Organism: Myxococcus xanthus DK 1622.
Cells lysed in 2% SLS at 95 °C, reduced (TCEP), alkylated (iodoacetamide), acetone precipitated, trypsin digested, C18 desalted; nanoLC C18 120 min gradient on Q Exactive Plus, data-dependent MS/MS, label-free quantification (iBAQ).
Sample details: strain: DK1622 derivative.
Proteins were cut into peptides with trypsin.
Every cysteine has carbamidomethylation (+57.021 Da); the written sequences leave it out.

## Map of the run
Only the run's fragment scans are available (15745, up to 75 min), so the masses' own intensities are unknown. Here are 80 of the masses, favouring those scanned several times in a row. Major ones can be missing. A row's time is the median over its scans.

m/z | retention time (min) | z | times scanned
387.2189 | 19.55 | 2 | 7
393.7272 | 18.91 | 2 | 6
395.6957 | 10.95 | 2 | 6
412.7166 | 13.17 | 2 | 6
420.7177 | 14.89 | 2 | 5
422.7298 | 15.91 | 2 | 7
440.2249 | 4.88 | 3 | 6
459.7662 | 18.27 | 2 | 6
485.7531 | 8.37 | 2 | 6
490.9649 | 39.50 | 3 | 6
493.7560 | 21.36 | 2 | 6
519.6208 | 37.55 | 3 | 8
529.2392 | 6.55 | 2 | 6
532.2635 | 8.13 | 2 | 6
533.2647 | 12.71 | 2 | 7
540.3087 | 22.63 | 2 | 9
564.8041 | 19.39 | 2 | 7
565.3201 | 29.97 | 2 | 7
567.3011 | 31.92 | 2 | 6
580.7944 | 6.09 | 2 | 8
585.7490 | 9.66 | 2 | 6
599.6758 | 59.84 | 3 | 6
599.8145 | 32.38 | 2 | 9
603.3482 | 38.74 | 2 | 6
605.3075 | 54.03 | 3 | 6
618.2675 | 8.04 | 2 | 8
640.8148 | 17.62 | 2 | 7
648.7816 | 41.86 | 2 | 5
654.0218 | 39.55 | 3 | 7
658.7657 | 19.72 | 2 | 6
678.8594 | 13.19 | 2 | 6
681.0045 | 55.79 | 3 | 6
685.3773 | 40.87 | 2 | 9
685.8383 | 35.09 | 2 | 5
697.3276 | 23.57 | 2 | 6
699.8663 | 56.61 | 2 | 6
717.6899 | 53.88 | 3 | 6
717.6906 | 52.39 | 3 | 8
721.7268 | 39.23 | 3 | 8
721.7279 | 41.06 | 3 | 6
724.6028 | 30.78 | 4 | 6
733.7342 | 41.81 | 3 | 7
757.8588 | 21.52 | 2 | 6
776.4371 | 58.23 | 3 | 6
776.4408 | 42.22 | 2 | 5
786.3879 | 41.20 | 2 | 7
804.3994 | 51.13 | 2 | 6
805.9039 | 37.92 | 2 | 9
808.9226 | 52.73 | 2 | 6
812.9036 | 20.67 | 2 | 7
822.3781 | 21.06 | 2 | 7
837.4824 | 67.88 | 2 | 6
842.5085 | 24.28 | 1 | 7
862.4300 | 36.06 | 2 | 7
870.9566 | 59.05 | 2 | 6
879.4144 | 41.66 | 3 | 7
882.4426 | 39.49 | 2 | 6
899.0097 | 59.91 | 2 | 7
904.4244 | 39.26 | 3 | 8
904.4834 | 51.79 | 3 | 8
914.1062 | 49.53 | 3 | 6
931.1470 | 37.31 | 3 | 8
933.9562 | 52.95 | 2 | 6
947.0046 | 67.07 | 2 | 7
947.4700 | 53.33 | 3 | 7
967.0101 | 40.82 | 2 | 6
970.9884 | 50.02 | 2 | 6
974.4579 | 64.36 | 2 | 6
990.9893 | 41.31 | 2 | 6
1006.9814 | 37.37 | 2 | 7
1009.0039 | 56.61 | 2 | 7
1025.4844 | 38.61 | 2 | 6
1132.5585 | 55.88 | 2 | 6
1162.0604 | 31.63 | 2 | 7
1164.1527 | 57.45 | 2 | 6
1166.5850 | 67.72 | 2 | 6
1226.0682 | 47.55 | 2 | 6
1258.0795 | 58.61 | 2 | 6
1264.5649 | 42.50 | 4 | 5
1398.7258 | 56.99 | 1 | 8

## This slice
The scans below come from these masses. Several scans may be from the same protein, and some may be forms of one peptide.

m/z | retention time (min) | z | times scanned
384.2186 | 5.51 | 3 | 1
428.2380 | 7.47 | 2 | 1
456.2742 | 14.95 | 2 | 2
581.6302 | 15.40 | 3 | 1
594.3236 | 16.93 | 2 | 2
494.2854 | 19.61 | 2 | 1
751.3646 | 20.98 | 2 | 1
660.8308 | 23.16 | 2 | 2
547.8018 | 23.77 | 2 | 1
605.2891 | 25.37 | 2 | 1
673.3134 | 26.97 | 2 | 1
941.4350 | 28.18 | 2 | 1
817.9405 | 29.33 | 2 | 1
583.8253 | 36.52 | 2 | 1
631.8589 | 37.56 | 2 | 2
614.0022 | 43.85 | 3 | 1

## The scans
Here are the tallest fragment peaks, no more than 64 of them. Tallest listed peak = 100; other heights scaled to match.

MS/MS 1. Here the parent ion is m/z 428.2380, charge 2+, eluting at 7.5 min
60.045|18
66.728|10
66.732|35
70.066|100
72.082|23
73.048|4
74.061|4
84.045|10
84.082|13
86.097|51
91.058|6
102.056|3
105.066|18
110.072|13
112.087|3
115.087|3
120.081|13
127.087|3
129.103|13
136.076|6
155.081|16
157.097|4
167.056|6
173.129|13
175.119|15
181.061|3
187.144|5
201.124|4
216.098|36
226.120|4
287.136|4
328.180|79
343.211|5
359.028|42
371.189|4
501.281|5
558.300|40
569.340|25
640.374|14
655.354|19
Shortlist:
1. LSPGASPAR 98%
From: MaoC domain protein (MXAN_1481, Q1DC85)
Interpreted peaks: y1 175.119, y3 343.211, y5 501.281, y6 558.300, y7 655.354, y7++ 328.180, b2 201.124, a2 173.129, internal PG-CO 127.087, internal PG 155.081, internal GAS 216.098, internal PGA 226.120, immonium S 60.045, immonium P 70.066, immonium L/I 86.097, immonium R-NH3 112.087

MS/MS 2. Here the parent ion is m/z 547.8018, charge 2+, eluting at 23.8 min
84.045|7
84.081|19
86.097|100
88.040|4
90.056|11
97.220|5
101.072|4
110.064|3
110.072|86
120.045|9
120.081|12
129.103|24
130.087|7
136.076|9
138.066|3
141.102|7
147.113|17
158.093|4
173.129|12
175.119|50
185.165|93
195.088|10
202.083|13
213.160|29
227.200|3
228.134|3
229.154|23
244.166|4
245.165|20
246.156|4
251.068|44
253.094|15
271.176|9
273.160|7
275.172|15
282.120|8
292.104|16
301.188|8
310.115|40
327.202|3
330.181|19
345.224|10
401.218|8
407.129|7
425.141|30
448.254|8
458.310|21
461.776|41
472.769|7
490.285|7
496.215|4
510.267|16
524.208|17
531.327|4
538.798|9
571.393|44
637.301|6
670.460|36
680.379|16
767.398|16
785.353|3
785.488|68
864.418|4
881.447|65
Shortlist:
1. DGHDVILVAR 99%
From: Oxidoreductase, short chain dehydrogenase/reductase family (MXAN_0923, Q1DDT9)
Interpreted peaks: y1 175.119, y2 246.156, y3 345.224, y4 458.310, y5 571.393, y6 670.460, y7 785.488, y8++ 461.776, y9++ 490.285, b3 310.115, b4 425.141, b5 524.208, b6 637.301, y1-NH3 158.093, b3-H2O 292.104, b4-H2O 407.129, a1 88.040, a3 282.120, a5 496.215, p-H2O++ 538.798, internal VI-CO 185.165, internal GH 195.088, internal VI 213.160, internal HD 253.094, immonium L/I 86.097, immonium H 110.072

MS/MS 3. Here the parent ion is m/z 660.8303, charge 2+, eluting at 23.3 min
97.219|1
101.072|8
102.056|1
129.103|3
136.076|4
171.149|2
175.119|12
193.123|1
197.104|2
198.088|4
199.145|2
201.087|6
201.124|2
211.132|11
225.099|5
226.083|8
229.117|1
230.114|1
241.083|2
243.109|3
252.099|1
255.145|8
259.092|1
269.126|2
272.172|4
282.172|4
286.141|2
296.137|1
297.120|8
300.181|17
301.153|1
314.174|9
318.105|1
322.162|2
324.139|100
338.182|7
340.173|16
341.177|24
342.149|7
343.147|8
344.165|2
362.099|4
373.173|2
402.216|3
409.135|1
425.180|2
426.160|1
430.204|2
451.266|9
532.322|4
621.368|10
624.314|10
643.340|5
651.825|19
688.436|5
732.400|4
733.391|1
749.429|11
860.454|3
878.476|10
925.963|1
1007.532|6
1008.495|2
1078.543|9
Shortlist:
1. QNAEEQGILYR 99%
From: Efflux transporter, outer membrane efflux protein (MXAN_3905, Q1D5I8)
Interpreted peaks: y1 175.119, y2 338.182, y3 451.266, y5 621.368, y6 749.429, y7 878.476, y8 1007.532, y9 1078.543, b2 243.109, y6-NH3 732.400, y7-H2O 860.454, b2-H2O 225.099, b2-NH3 226.083, b3-H2O 296.137, b3-NH3 297.120, b4-H2O 425.180, b4-NH3 426.160, a1 101.072, p-H2O++ 651.825, immonium E 102.056, immonium Y 136.076

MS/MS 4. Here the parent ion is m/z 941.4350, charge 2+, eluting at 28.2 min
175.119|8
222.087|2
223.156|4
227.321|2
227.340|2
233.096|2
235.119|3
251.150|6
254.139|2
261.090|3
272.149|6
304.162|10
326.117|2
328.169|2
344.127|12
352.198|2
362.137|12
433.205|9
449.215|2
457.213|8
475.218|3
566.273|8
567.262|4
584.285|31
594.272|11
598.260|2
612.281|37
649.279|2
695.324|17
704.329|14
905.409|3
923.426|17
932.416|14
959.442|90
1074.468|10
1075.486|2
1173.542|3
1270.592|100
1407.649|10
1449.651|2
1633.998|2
Shortlist:
1. EMTLHPVDPNVTDEER 99%
From: Lipoprotein (MXAN_6537, Q1CY64)
Interpreted peaks: y1 175.119, y2 304.162, y3 433.205, y5 649.279, y8 959.442, y9 1074.468, y10 1173.542, y11 1270.592, y12 1407.649, y12++ 704.329, b2 261.090, b3 362.137, b4 475.218, b5 612.281, b8 923.426, y12-H2O++ 695.324, b3-H2O 344.127, b4-H2O 457.213, b5-H2O 594.272, a2 233.096, a5 584.285, internal LH-CO 223.156, internal HP 235.119, internal LH 251.150, internal TLH 352.198, internal HPVD 449.215

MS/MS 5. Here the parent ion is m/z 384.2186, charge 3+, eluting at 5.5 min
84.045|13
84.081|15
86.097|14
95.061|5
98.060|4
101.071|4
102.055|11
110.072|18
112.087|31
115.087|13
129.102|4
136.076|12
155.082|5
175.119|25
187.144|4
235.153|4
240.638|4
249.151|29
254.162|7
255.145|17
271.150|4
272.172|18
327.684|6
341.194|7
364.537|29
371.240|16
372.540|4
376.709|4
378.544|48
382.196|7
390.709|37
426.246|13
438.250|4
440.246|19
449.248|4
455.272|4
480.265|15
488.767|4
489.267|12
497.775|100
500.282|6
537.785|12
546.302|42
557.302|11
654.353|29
Shortlist:
1. RPSRPGEVPR 99%
From: MaoC domain protein (MXAN_1481, Q1DC85)
Interpreted peaks: y1 175.119, y2 272.172, y3 371.240, y4 500.282, y5 557.302, y6 654.353, y6++ 327.684, y8++ 449.248, y9++ 497.775, b2 254.162, b3 341.194, b4++ 249.151, b7++ 390.709, b8++ 440.246, b9++ 488.767, y2-NH3 255.145, y9-NH3++ 489.267, b4-NH3 480.265, b4-NH3++ 240.638, b7-NH3++ 382.196, p-NH3+++ 378.544, internal PG 155.082, immonium E-H2O 84.045, immonium E 102.055, immonium R-NH3 112.087

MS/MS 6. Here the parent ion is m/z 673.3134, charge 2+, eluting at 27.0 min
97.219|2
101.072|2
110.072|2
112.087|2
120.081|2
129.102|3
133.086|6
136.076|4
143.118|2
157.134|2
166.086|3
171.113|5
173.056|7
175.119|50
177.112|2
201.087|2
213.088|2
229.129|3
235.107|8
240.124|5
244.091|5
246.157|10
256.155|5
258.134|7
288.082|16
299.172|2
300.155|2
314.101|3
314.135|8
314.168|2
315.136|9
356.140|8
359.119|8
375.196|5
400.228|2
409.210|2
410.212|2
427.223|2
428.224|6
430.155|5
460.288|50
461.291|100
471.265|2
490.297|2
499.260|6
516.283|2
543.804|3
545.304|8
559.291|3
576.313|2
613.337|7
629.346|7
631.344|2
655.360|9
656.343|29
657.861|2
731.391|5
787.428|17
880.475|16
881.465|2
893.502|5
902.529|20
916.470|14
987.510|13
Shortlist:
1. DGDAAELEAVEAR 99%
From: Efflux transporter, outer membrane efflux protein (MXAN_3905, Q1D5I8)
Interpreted peaks: y1 175.119, y2 246.157, y3 375.196, y5 545.304, y7 787.428, y8 916.470, y9 987.510, b2 173.056, b3 288.082, b4 359.119, b5 430.155, y2-NH3 229.129, y6-H2O 656.343, internal GDA 244.091, internal EAV 300.155, internal AEL 314.168, immonium R-NH3 112.087

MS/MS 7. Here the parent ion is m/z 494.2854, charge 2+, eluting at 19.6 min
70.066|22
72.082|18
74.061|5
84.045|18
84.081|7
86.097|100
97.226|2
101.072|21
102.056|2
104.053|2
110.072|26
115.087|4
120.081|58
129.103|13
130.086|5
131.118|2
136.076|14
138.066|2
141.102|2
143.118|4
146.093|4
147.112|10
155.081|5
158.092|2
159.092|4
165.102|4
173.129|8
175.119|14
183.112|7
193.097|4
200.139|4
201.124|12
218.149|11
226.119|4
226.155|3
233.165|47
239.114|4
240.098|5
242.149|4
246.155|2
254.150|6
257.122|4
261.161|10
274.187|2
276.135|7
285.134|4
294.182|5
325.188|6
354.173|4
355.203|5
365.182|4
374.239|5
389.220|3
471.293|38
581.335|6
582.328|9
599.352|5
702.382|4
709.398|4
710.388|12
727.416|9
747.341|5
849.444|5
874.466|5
Shortlist:
1. LFQQPGVAK 99%
From: Oxidoreductase, short chain dehydrogenase/reductase family (MXAN_0923, Q1DDT9)
Interpreted peaks: y1 147.112, y2 218.149, y4 374.239, y5 471.293, y6 599.352, y7 727.416, y8 874.466, b2 261.161, b3 389.220, y1-H2O 129.103, y1-NH3 130.086, y2-H2O 200.139, y2-NH3 201.124, y6-NH3 582.328, y7-NH3 710.388, a2 233.165, internal PG 155.081, internal QP 226.119, internal PGV 254.150, internal QQ 257.122, internal FQ 276.135, internal PGVA 325.188, immonium P 70.066, immonium V 72.082, immonium Q-NH3 84.045, immonium K-NH3 84.081, immonium L/I 86.097, immonium Q 101.072, immonium F 120.081

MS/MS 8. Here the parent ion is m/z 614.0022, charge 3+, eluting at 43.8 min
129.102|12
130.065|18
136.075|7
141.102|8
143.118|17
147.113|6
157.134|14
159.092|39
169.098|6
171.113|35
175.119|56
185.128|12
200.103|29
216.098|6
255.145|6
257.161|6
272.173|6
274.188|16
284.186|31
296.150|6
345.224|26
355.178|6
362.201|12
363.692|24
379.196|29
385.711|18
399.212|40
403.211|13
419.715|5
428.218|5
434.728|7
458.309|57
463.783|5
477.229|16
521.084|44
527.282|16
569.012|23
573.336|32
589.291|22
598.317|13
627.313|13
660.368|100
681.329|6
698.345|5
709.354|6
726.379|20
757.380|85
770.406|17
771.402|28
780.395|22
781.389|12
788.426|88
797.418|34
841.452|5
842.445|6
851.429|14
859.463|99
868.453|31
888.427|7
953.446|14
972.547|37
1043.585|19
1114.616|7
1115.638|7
Shortlist:
1. VALENAQAALAQSDLAVR 99%
From: Efflux transporter, outer membrane efflux protein (MXAN_3905, Q1D5I8)
Interpreted peaks: y1 175.119, y2 274.188, y3 345.224, y4 458.309, y5 573.336, y6 660.368, y7 788.426, y8 859.463, y9 972.547, y10 1043.585, y11 1114.616, b2 171.113, b5 527.282, b6 598.317, b7 726.379, b8 797.418, b9 868.453, y2-NH3 257.161, y7-NH3 771.402, y7-H2O++ 385.711, y8-H2O 841.452, y8-NH3 842.445, b7-NH3 709.354, b8-NH3 780.395, b9-NH3 851.429, a2 143.118, internal AL-CO 157.134, internal AL 185.128, internal AQ 200.103, internal QS 216.098

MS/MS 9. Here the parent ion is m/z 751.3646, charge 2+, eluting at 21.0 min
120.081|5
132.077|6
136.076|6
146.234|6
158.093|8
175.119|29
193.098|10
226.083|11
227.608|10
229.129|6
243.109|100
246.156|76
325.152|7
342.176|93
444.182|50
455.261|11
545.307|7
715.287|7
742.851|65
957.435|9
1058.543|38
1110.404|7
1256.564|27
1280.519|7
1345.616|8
Relative to scan 6, the neutral mass is about 156.10 Da heavier. The peaks in common include that scan's y1, y2 and y5. Moved by the same mass: scan 6's b3 to 444.182 (b4 here).
Shortlist:
1. RDGDAAELEAVEAR 90%
From: Efflux transporter, outer membrane efflux protein (MXAN_3905, Q1D5I8)
Interpreted peaks: y1 175.119, y2 246.156, y5 545.307, y10 1058.543, y13 1345.616, b4 444.182, b7 715.287, b9 957.435, b12 1256.564, y1-NH3 158.093, y2-NH3 229.129, p-NH3++ 742.851

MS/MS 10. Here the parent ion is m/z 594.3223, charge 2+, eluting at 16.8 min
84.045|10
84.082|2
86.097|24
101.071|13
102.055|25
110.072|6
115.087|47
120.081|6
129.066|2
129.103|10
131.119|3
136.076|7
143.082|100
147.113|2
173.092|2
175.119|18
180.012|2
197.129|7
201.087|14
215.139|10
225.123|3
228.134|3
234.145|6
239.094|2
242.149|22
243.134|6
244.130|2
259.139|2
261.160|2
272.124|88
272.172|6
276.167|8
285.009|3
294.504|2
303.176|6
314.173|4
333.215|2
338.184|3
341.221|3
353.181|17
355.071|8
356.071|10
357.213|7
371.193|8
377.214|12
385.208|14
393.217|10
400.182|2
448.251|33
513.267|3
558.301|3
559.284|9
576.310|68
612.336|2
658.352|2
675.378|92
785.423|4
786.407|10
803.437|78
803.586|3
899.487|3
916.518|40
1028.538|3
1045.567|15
Shortlist:
1. AAELQVQATTR 99%
From: Efflux transporter, outer membrane efflux protein (MXAN_3905, Q1D5I8)
Interpreted peaks: y1 175.119, y2 276.167, y3 377.214, y4 448.251, y5 576.310, y6 675.378, y7 803.437, y8 916.518, y9 1045.567, b2 143.082, b3 272.124, b4 385.208, b5 513.267, b6 612.336, y2-NH3 259.139, y5-H2O 558.301, y5-NH3 559.284, y6-NH3 658.352, y7-H2O 785.423, y7-NH3 786.407, y7-H2O++ 393.217, y8-NH3 899.487, y9-NH3 1028.538, a2 115.087, a3 244.130, a4 357.213, internal AT 173.092, internal AE 201.087, internal EL-CO 215.139, internal EL-H2O 225.123, internal QV 228.134, internal LQ 242.149, internal EL 243.134, internal AEL 314.173, internal ELQ-H2O 353.181, internal ELQ 371.193, immonium E-H2O 84.045, immonium L/I 86.097, immonium Q 101.071, immonium E 102.055

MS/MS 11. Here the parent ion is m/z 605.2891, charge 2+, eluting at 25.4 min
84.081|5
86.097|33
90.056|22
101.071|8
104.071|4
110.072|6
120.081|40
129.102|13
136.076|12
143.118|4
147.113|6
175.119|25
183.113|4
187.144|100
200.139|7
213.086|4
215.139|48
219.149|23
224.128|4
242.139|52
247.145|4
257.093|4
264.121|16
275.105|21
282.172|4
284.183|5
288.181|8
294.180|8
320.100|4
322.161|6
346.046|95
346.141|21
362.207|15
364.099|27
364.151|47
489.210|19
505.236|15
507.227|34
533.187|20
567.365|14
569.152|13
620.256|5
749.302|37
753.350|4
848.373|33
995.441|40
Shortlist:
1. TLFVEDQSDR 99%
From: Lipoprotein (MXAN_6537, Q1CY64)
Interpreted peaks: y1 175.119, y4 505.236, y5 620.256, y6 749.302, y7 848.373, y8 995.441, b2 215.139, b3 362.207, a2 187.144, internal FV-CO 219.149, internal FV 247.145, immonium L/I 86.097, immonium Q 101.071, immonium F 120.081

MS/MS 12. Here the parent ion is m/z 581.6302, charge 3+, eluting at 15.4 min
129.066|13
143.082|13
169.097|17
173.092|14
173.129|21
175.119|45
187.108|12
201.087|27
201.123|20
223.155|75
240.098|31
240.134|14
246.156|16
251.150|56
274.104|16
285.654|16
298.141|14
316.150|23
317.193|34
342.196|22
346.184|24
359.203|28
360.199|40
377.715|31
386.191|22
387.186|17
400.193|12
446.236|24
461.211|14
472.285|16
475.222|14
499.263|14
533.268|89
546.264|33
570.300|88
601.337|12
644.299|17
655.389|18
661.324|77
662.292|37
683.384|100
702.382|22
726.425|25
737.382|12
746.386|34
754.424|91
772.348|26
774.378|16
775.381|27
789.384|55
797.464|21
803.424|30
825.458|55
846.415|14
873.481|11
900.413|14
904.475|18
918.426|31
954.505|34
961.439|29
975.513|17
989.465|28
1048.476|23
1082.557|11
Shortlist:
1. RNEVALAAEQQSEAAR 99%
From: Efflux transporter, outer membrane efflux protein (MXAN_3905, Q1D5I8)
Interpreted peaks: y1 175.119, y2 246.156, y3 317.193, y4 446.236, y5 533.268, y6 661.324, y7 789.384, y8 918.426, y9 989.465, b3 400.193, b4 499.263, b5 570.300, b5++ 285.654, b6 683.384, b6++ 342.196, b7 754.424, b7++ 377.715, b8 825.458, b9 954.505, b10 1082.557, y6-NH3 644.299, y7-H2O++ 386.191, y8-H2O 900.413, a6 655.389, a7 726.425, a8 797.464, internal AA 143.082, internal AE-CO 173.092, internal AE 201.087
Likely interfering peptide: LSDALDADGQR/2 at m/z 580.78, with b2 201.123, b3 316.150, y3 360.199, b4 387.186, y5 546.264, y7 774.378

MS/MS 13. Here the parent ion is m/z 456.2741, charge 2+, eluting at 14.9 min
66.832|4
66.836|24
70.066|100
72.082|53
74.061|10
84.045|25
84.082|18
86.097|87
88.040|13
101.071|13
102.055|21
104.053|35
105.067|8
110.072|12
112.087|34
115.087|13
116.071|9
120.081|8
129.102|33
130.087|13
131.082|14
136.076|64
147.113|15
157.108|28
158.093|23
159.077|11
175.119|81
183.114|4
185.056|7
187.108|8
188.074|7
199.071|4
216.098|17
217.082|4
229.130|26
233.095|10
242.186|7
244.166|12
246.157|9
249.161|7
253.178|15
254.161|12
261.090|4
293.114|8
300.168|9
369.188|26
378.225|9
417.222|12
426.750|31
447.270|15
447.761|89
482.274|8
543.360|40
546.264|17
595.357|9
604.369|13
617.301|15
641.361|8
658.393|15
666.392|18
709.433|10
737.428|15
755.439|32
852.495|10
Shortlist:
1. RPDILAAR 99%
From: Efflux transporter, outer membrane efflux protein (MXAN_3905, Q1D5I8)
Interpreted peaks: y1 175.119, y2 246.157, y5 543.360, y6 658.393, y7 755.439, y7++ 378.225, b2 254.161, b3 369.188, b4 482.274, b5 595.357, b6 666.392, b7 737.428, y1-H2O 157.108, y1-NH3 158.093, y2-NH3 229.130, y3-NH3 300.168, y6-NH3 641.361, a7 709.433, p-H2O++ 447.270, p-NH3++ 447.761, immonium P 70.066, immonium L/I 86.097, immonium D 88.040, immonium R-NH3 112.087

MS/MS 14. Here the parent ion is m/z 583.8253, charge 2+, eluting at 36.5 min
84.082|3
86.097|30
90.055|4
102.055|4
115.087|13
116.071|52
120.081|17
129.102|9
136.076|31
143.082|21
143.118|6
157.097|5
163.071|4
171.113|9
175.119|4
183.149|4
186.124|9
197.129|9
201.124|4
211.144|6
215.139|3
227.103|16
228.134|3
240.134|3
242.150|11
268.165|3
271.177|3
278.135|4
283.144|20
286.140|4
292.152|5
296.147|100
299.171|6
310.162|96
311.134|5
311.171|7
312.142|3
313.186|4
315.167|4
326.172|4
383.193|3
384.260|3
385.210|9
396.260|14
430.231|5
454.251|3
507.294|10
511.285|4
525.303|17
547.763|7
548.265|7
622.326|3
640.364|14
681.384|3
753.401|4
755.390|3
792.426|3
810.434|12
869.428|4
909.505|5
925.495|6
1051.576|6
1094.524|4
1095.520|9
Shortlist:
1. AAVGLDPLGKEP 99%
From: Efflux transporter, outer membrane efflux protein (MXAN_3905, Q1D5I8)
Interpreted peaks: y1 116.071, y4 430.231, y6 640.364, y7 755.390, y9 925.495, b2 143.082, b3 242.150, b4 299.171, b11 1051.576, y2-H2O 227.103, y5-H2O 525.303, y9-H2O++ 454.251, a2 115.087, a4 271.177, internal AVG 228.134, internal PLG 268.165, internal GLD 286.140, internal GKE 315.167, internal LDP 326.172, internal GLDP 383.193, internal VGLD 385.210, internal PLGK 396.260, immonium K-NH3 84.082, immonium L/I 86.097, immonium E 102.055

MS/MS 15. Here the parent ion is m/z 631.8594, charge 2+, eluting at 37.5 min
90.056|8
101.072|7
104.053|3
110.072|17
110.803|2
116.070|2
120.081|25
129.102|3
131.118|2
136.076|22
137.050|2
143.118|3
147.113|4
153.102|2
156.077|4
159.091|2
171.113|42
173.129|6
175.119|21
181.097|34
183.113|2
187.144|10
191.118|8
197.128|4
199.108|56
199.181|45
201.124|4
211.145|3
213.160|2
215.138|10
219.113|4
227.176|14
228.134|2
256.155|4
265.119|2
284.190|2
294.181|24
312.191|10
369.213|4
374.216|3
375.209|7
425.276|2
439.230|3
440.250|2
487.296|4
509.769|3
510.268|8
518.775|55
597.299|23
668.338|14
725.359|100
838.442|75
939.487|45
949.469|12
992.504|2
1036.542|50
Shortlist:
1. LLPTLGASATYR 99%
From: Efflux transporter, outer membrane efflux protein (MXAN_3905, Q1D5I8)
Interpreted peaks: y1 175.119, y3 439.230, y4 510.268, y5 597.299, y6 668.338, y7 725.359, y8 838.442, y9 939.487, y10 1036.542, y10++ 518.775, b2 227.176, b4 425.276, y10-H2O++ 509.769, a2 199.181, internal LG-CO 143.118, internal LG 171.113, internal PT-H2O 181.097, internal TL-CO 187.144, internal TL-H2O 197.128, internal PT 199.108, internal LP 211.145, internal TL 215.138, internal TY 265.119, internal LPT-H2O 294.181, internal LPT 312.191, internal PTLG 369.213, internal PTLGA 440.250, immonium Y 136.076

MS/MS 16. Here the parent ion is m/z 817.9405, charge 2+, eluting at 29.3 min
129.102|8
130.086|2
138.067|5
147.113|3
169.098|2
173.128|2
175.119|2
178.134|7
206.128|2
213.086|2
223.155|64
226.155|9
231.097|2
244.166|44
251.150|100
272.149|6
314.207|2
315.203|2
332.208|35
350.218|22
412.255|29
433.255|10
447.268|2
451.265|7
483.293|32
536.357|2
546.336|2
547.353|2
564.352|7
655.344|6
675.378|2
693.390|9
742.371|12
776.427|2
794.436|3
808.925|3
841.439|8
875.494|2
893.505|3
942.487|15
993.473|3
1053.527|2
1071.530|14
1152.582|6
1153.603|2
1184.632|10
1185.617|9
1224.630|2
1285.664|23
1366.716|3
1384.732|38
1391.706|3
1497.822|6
Shortlist:
1. HLVTLETVSGDAPAPK 99%
From: Large ribosomal subunit protein uL30 (rpmD, Q1D757)
Interpreted peaks: y1 147.113, y2 244.166, y3 315.203, y4 412.255, y5 483.293, y7 655.344, y8 742.371, y9 841.439, y10 942.487, y11 1071.530, y12 1184.632, y13 1285.664, y14 1384.732, y15 1497.822, b2 251.150, b3 350.218, b4 451.265, b5 564.352, b6 693.390, b7 794.436, b8 893.505, b11 1152.582, b14 1391.706, y1-H2O 129.102, y1-NH3 130.086, y2-H2O 226.155, y11-H2O 1053.527, y14-H2O 1366.716, b3-H2O 332.208, b4-H2O 433.255, b5-H2O 546.336, b6-H2O 675.378, b7-H2O 776.427, b8-H2O 875.494, a2 223.155, a5 536.357, p-H2O++ 808.925, internal AP 169.098, internal ET-H2O 213.086, internal ET 231.097, internal LVT 314.207

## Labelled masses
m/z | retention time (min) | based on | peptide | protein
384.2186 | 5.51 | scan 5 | RPSRPGEVPR | MaoC domain protein (Q1DC85)
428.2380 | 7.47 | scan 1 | LSPGASPAR | MaoC domain protein (Q1DC85)
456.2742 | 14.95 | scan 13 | RPDILAAR | Efflux transporter, outer membrane efflux protein (Q1D5I8)
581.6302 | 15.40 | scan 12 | RNEVALAAEQQSEAAR | Efflux transporter, outer membrane efflux protein (Q1D5I8)
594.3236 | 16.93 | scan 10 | AAELQVQATTR | Efflux transporter, outer membrane efflux protein (Q1D5I8)
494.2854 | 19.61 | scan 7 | LFQQPGVAK | Oxidoreductase, short chain dehydrogenase/reductase family (Q1DDT9)
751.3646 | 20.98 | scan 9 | RDGDAAELEAVEAR | Efflux transporter, outer membrane efflux protein (Q1D5I8)
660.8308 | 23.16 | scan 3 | QNAEEQGILYR | Efflux transporter, outer membrane efflux protein (Q1D5I8)
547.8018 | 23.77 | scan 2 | DGHDVILVAR | Oxidoreductase, short chain dehydrogenase/reductase family (Q1DDT9)
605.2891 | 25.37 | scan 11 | TLFVEDQSDR | Lipoprotein (Q1CY64)
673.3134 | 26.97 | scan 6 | DGDAAELEAVEAR | Efflux transporter, outer membrane efflux protein (Q1D5I8)
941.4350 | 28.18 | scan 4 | EMTLHPVDPNVTDEER | Lipoprotein (Q1CY64)
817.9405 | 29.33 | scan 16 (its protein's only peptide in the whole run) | HLVTLETVSGDAPAPK | rpmD (rests on one peptide)
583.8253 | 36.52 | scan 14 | AAVGLDPLGKEP | Efflux transporter, outer membrane efflux protein (Q1D5I8)
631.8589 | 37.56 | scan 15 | LLPTLGASATYR | Efflux transporter, outer membrane efflux protein (Q1D5I8)
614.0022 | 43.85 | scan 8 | VALENAQAALAQSDLAVR | Efflux transporter, outer membrane efflux protein (Q1D5I8)

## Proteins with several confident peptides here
- Scans 1 and 5: 2 peptides of MaoC domain protein (MXAN_1481, Q1DC85). These scans cover residues 28-37 and 291-299 of its 299 residues.
- Scans 2 and 7: 2 peptides of Oxidoreductase, short chain dehydrogenase/reductase family (MXAN_0923, Q1DDT9). These scans cover residues 26-35 and 201-209 of its 260 residues.
- Scans 3, 6, 8, 9, 10, 12, 13, 14 and 15: 9 peptides of Efflux transporter, outer membrane efflux protein (MXAN_3905, Q1D5I8). These scans cover residues 73-88, 156-169, 289-296, 313-324, 367-377, 388-405, 409-419 and 458-469 of its 469 residues.
- Scans 4 and 11: 2 peptides of Lipoprotein (MXAN_6537, Q1CY64). These scans cover residues 213-222 and 328-343 of its 360 residues.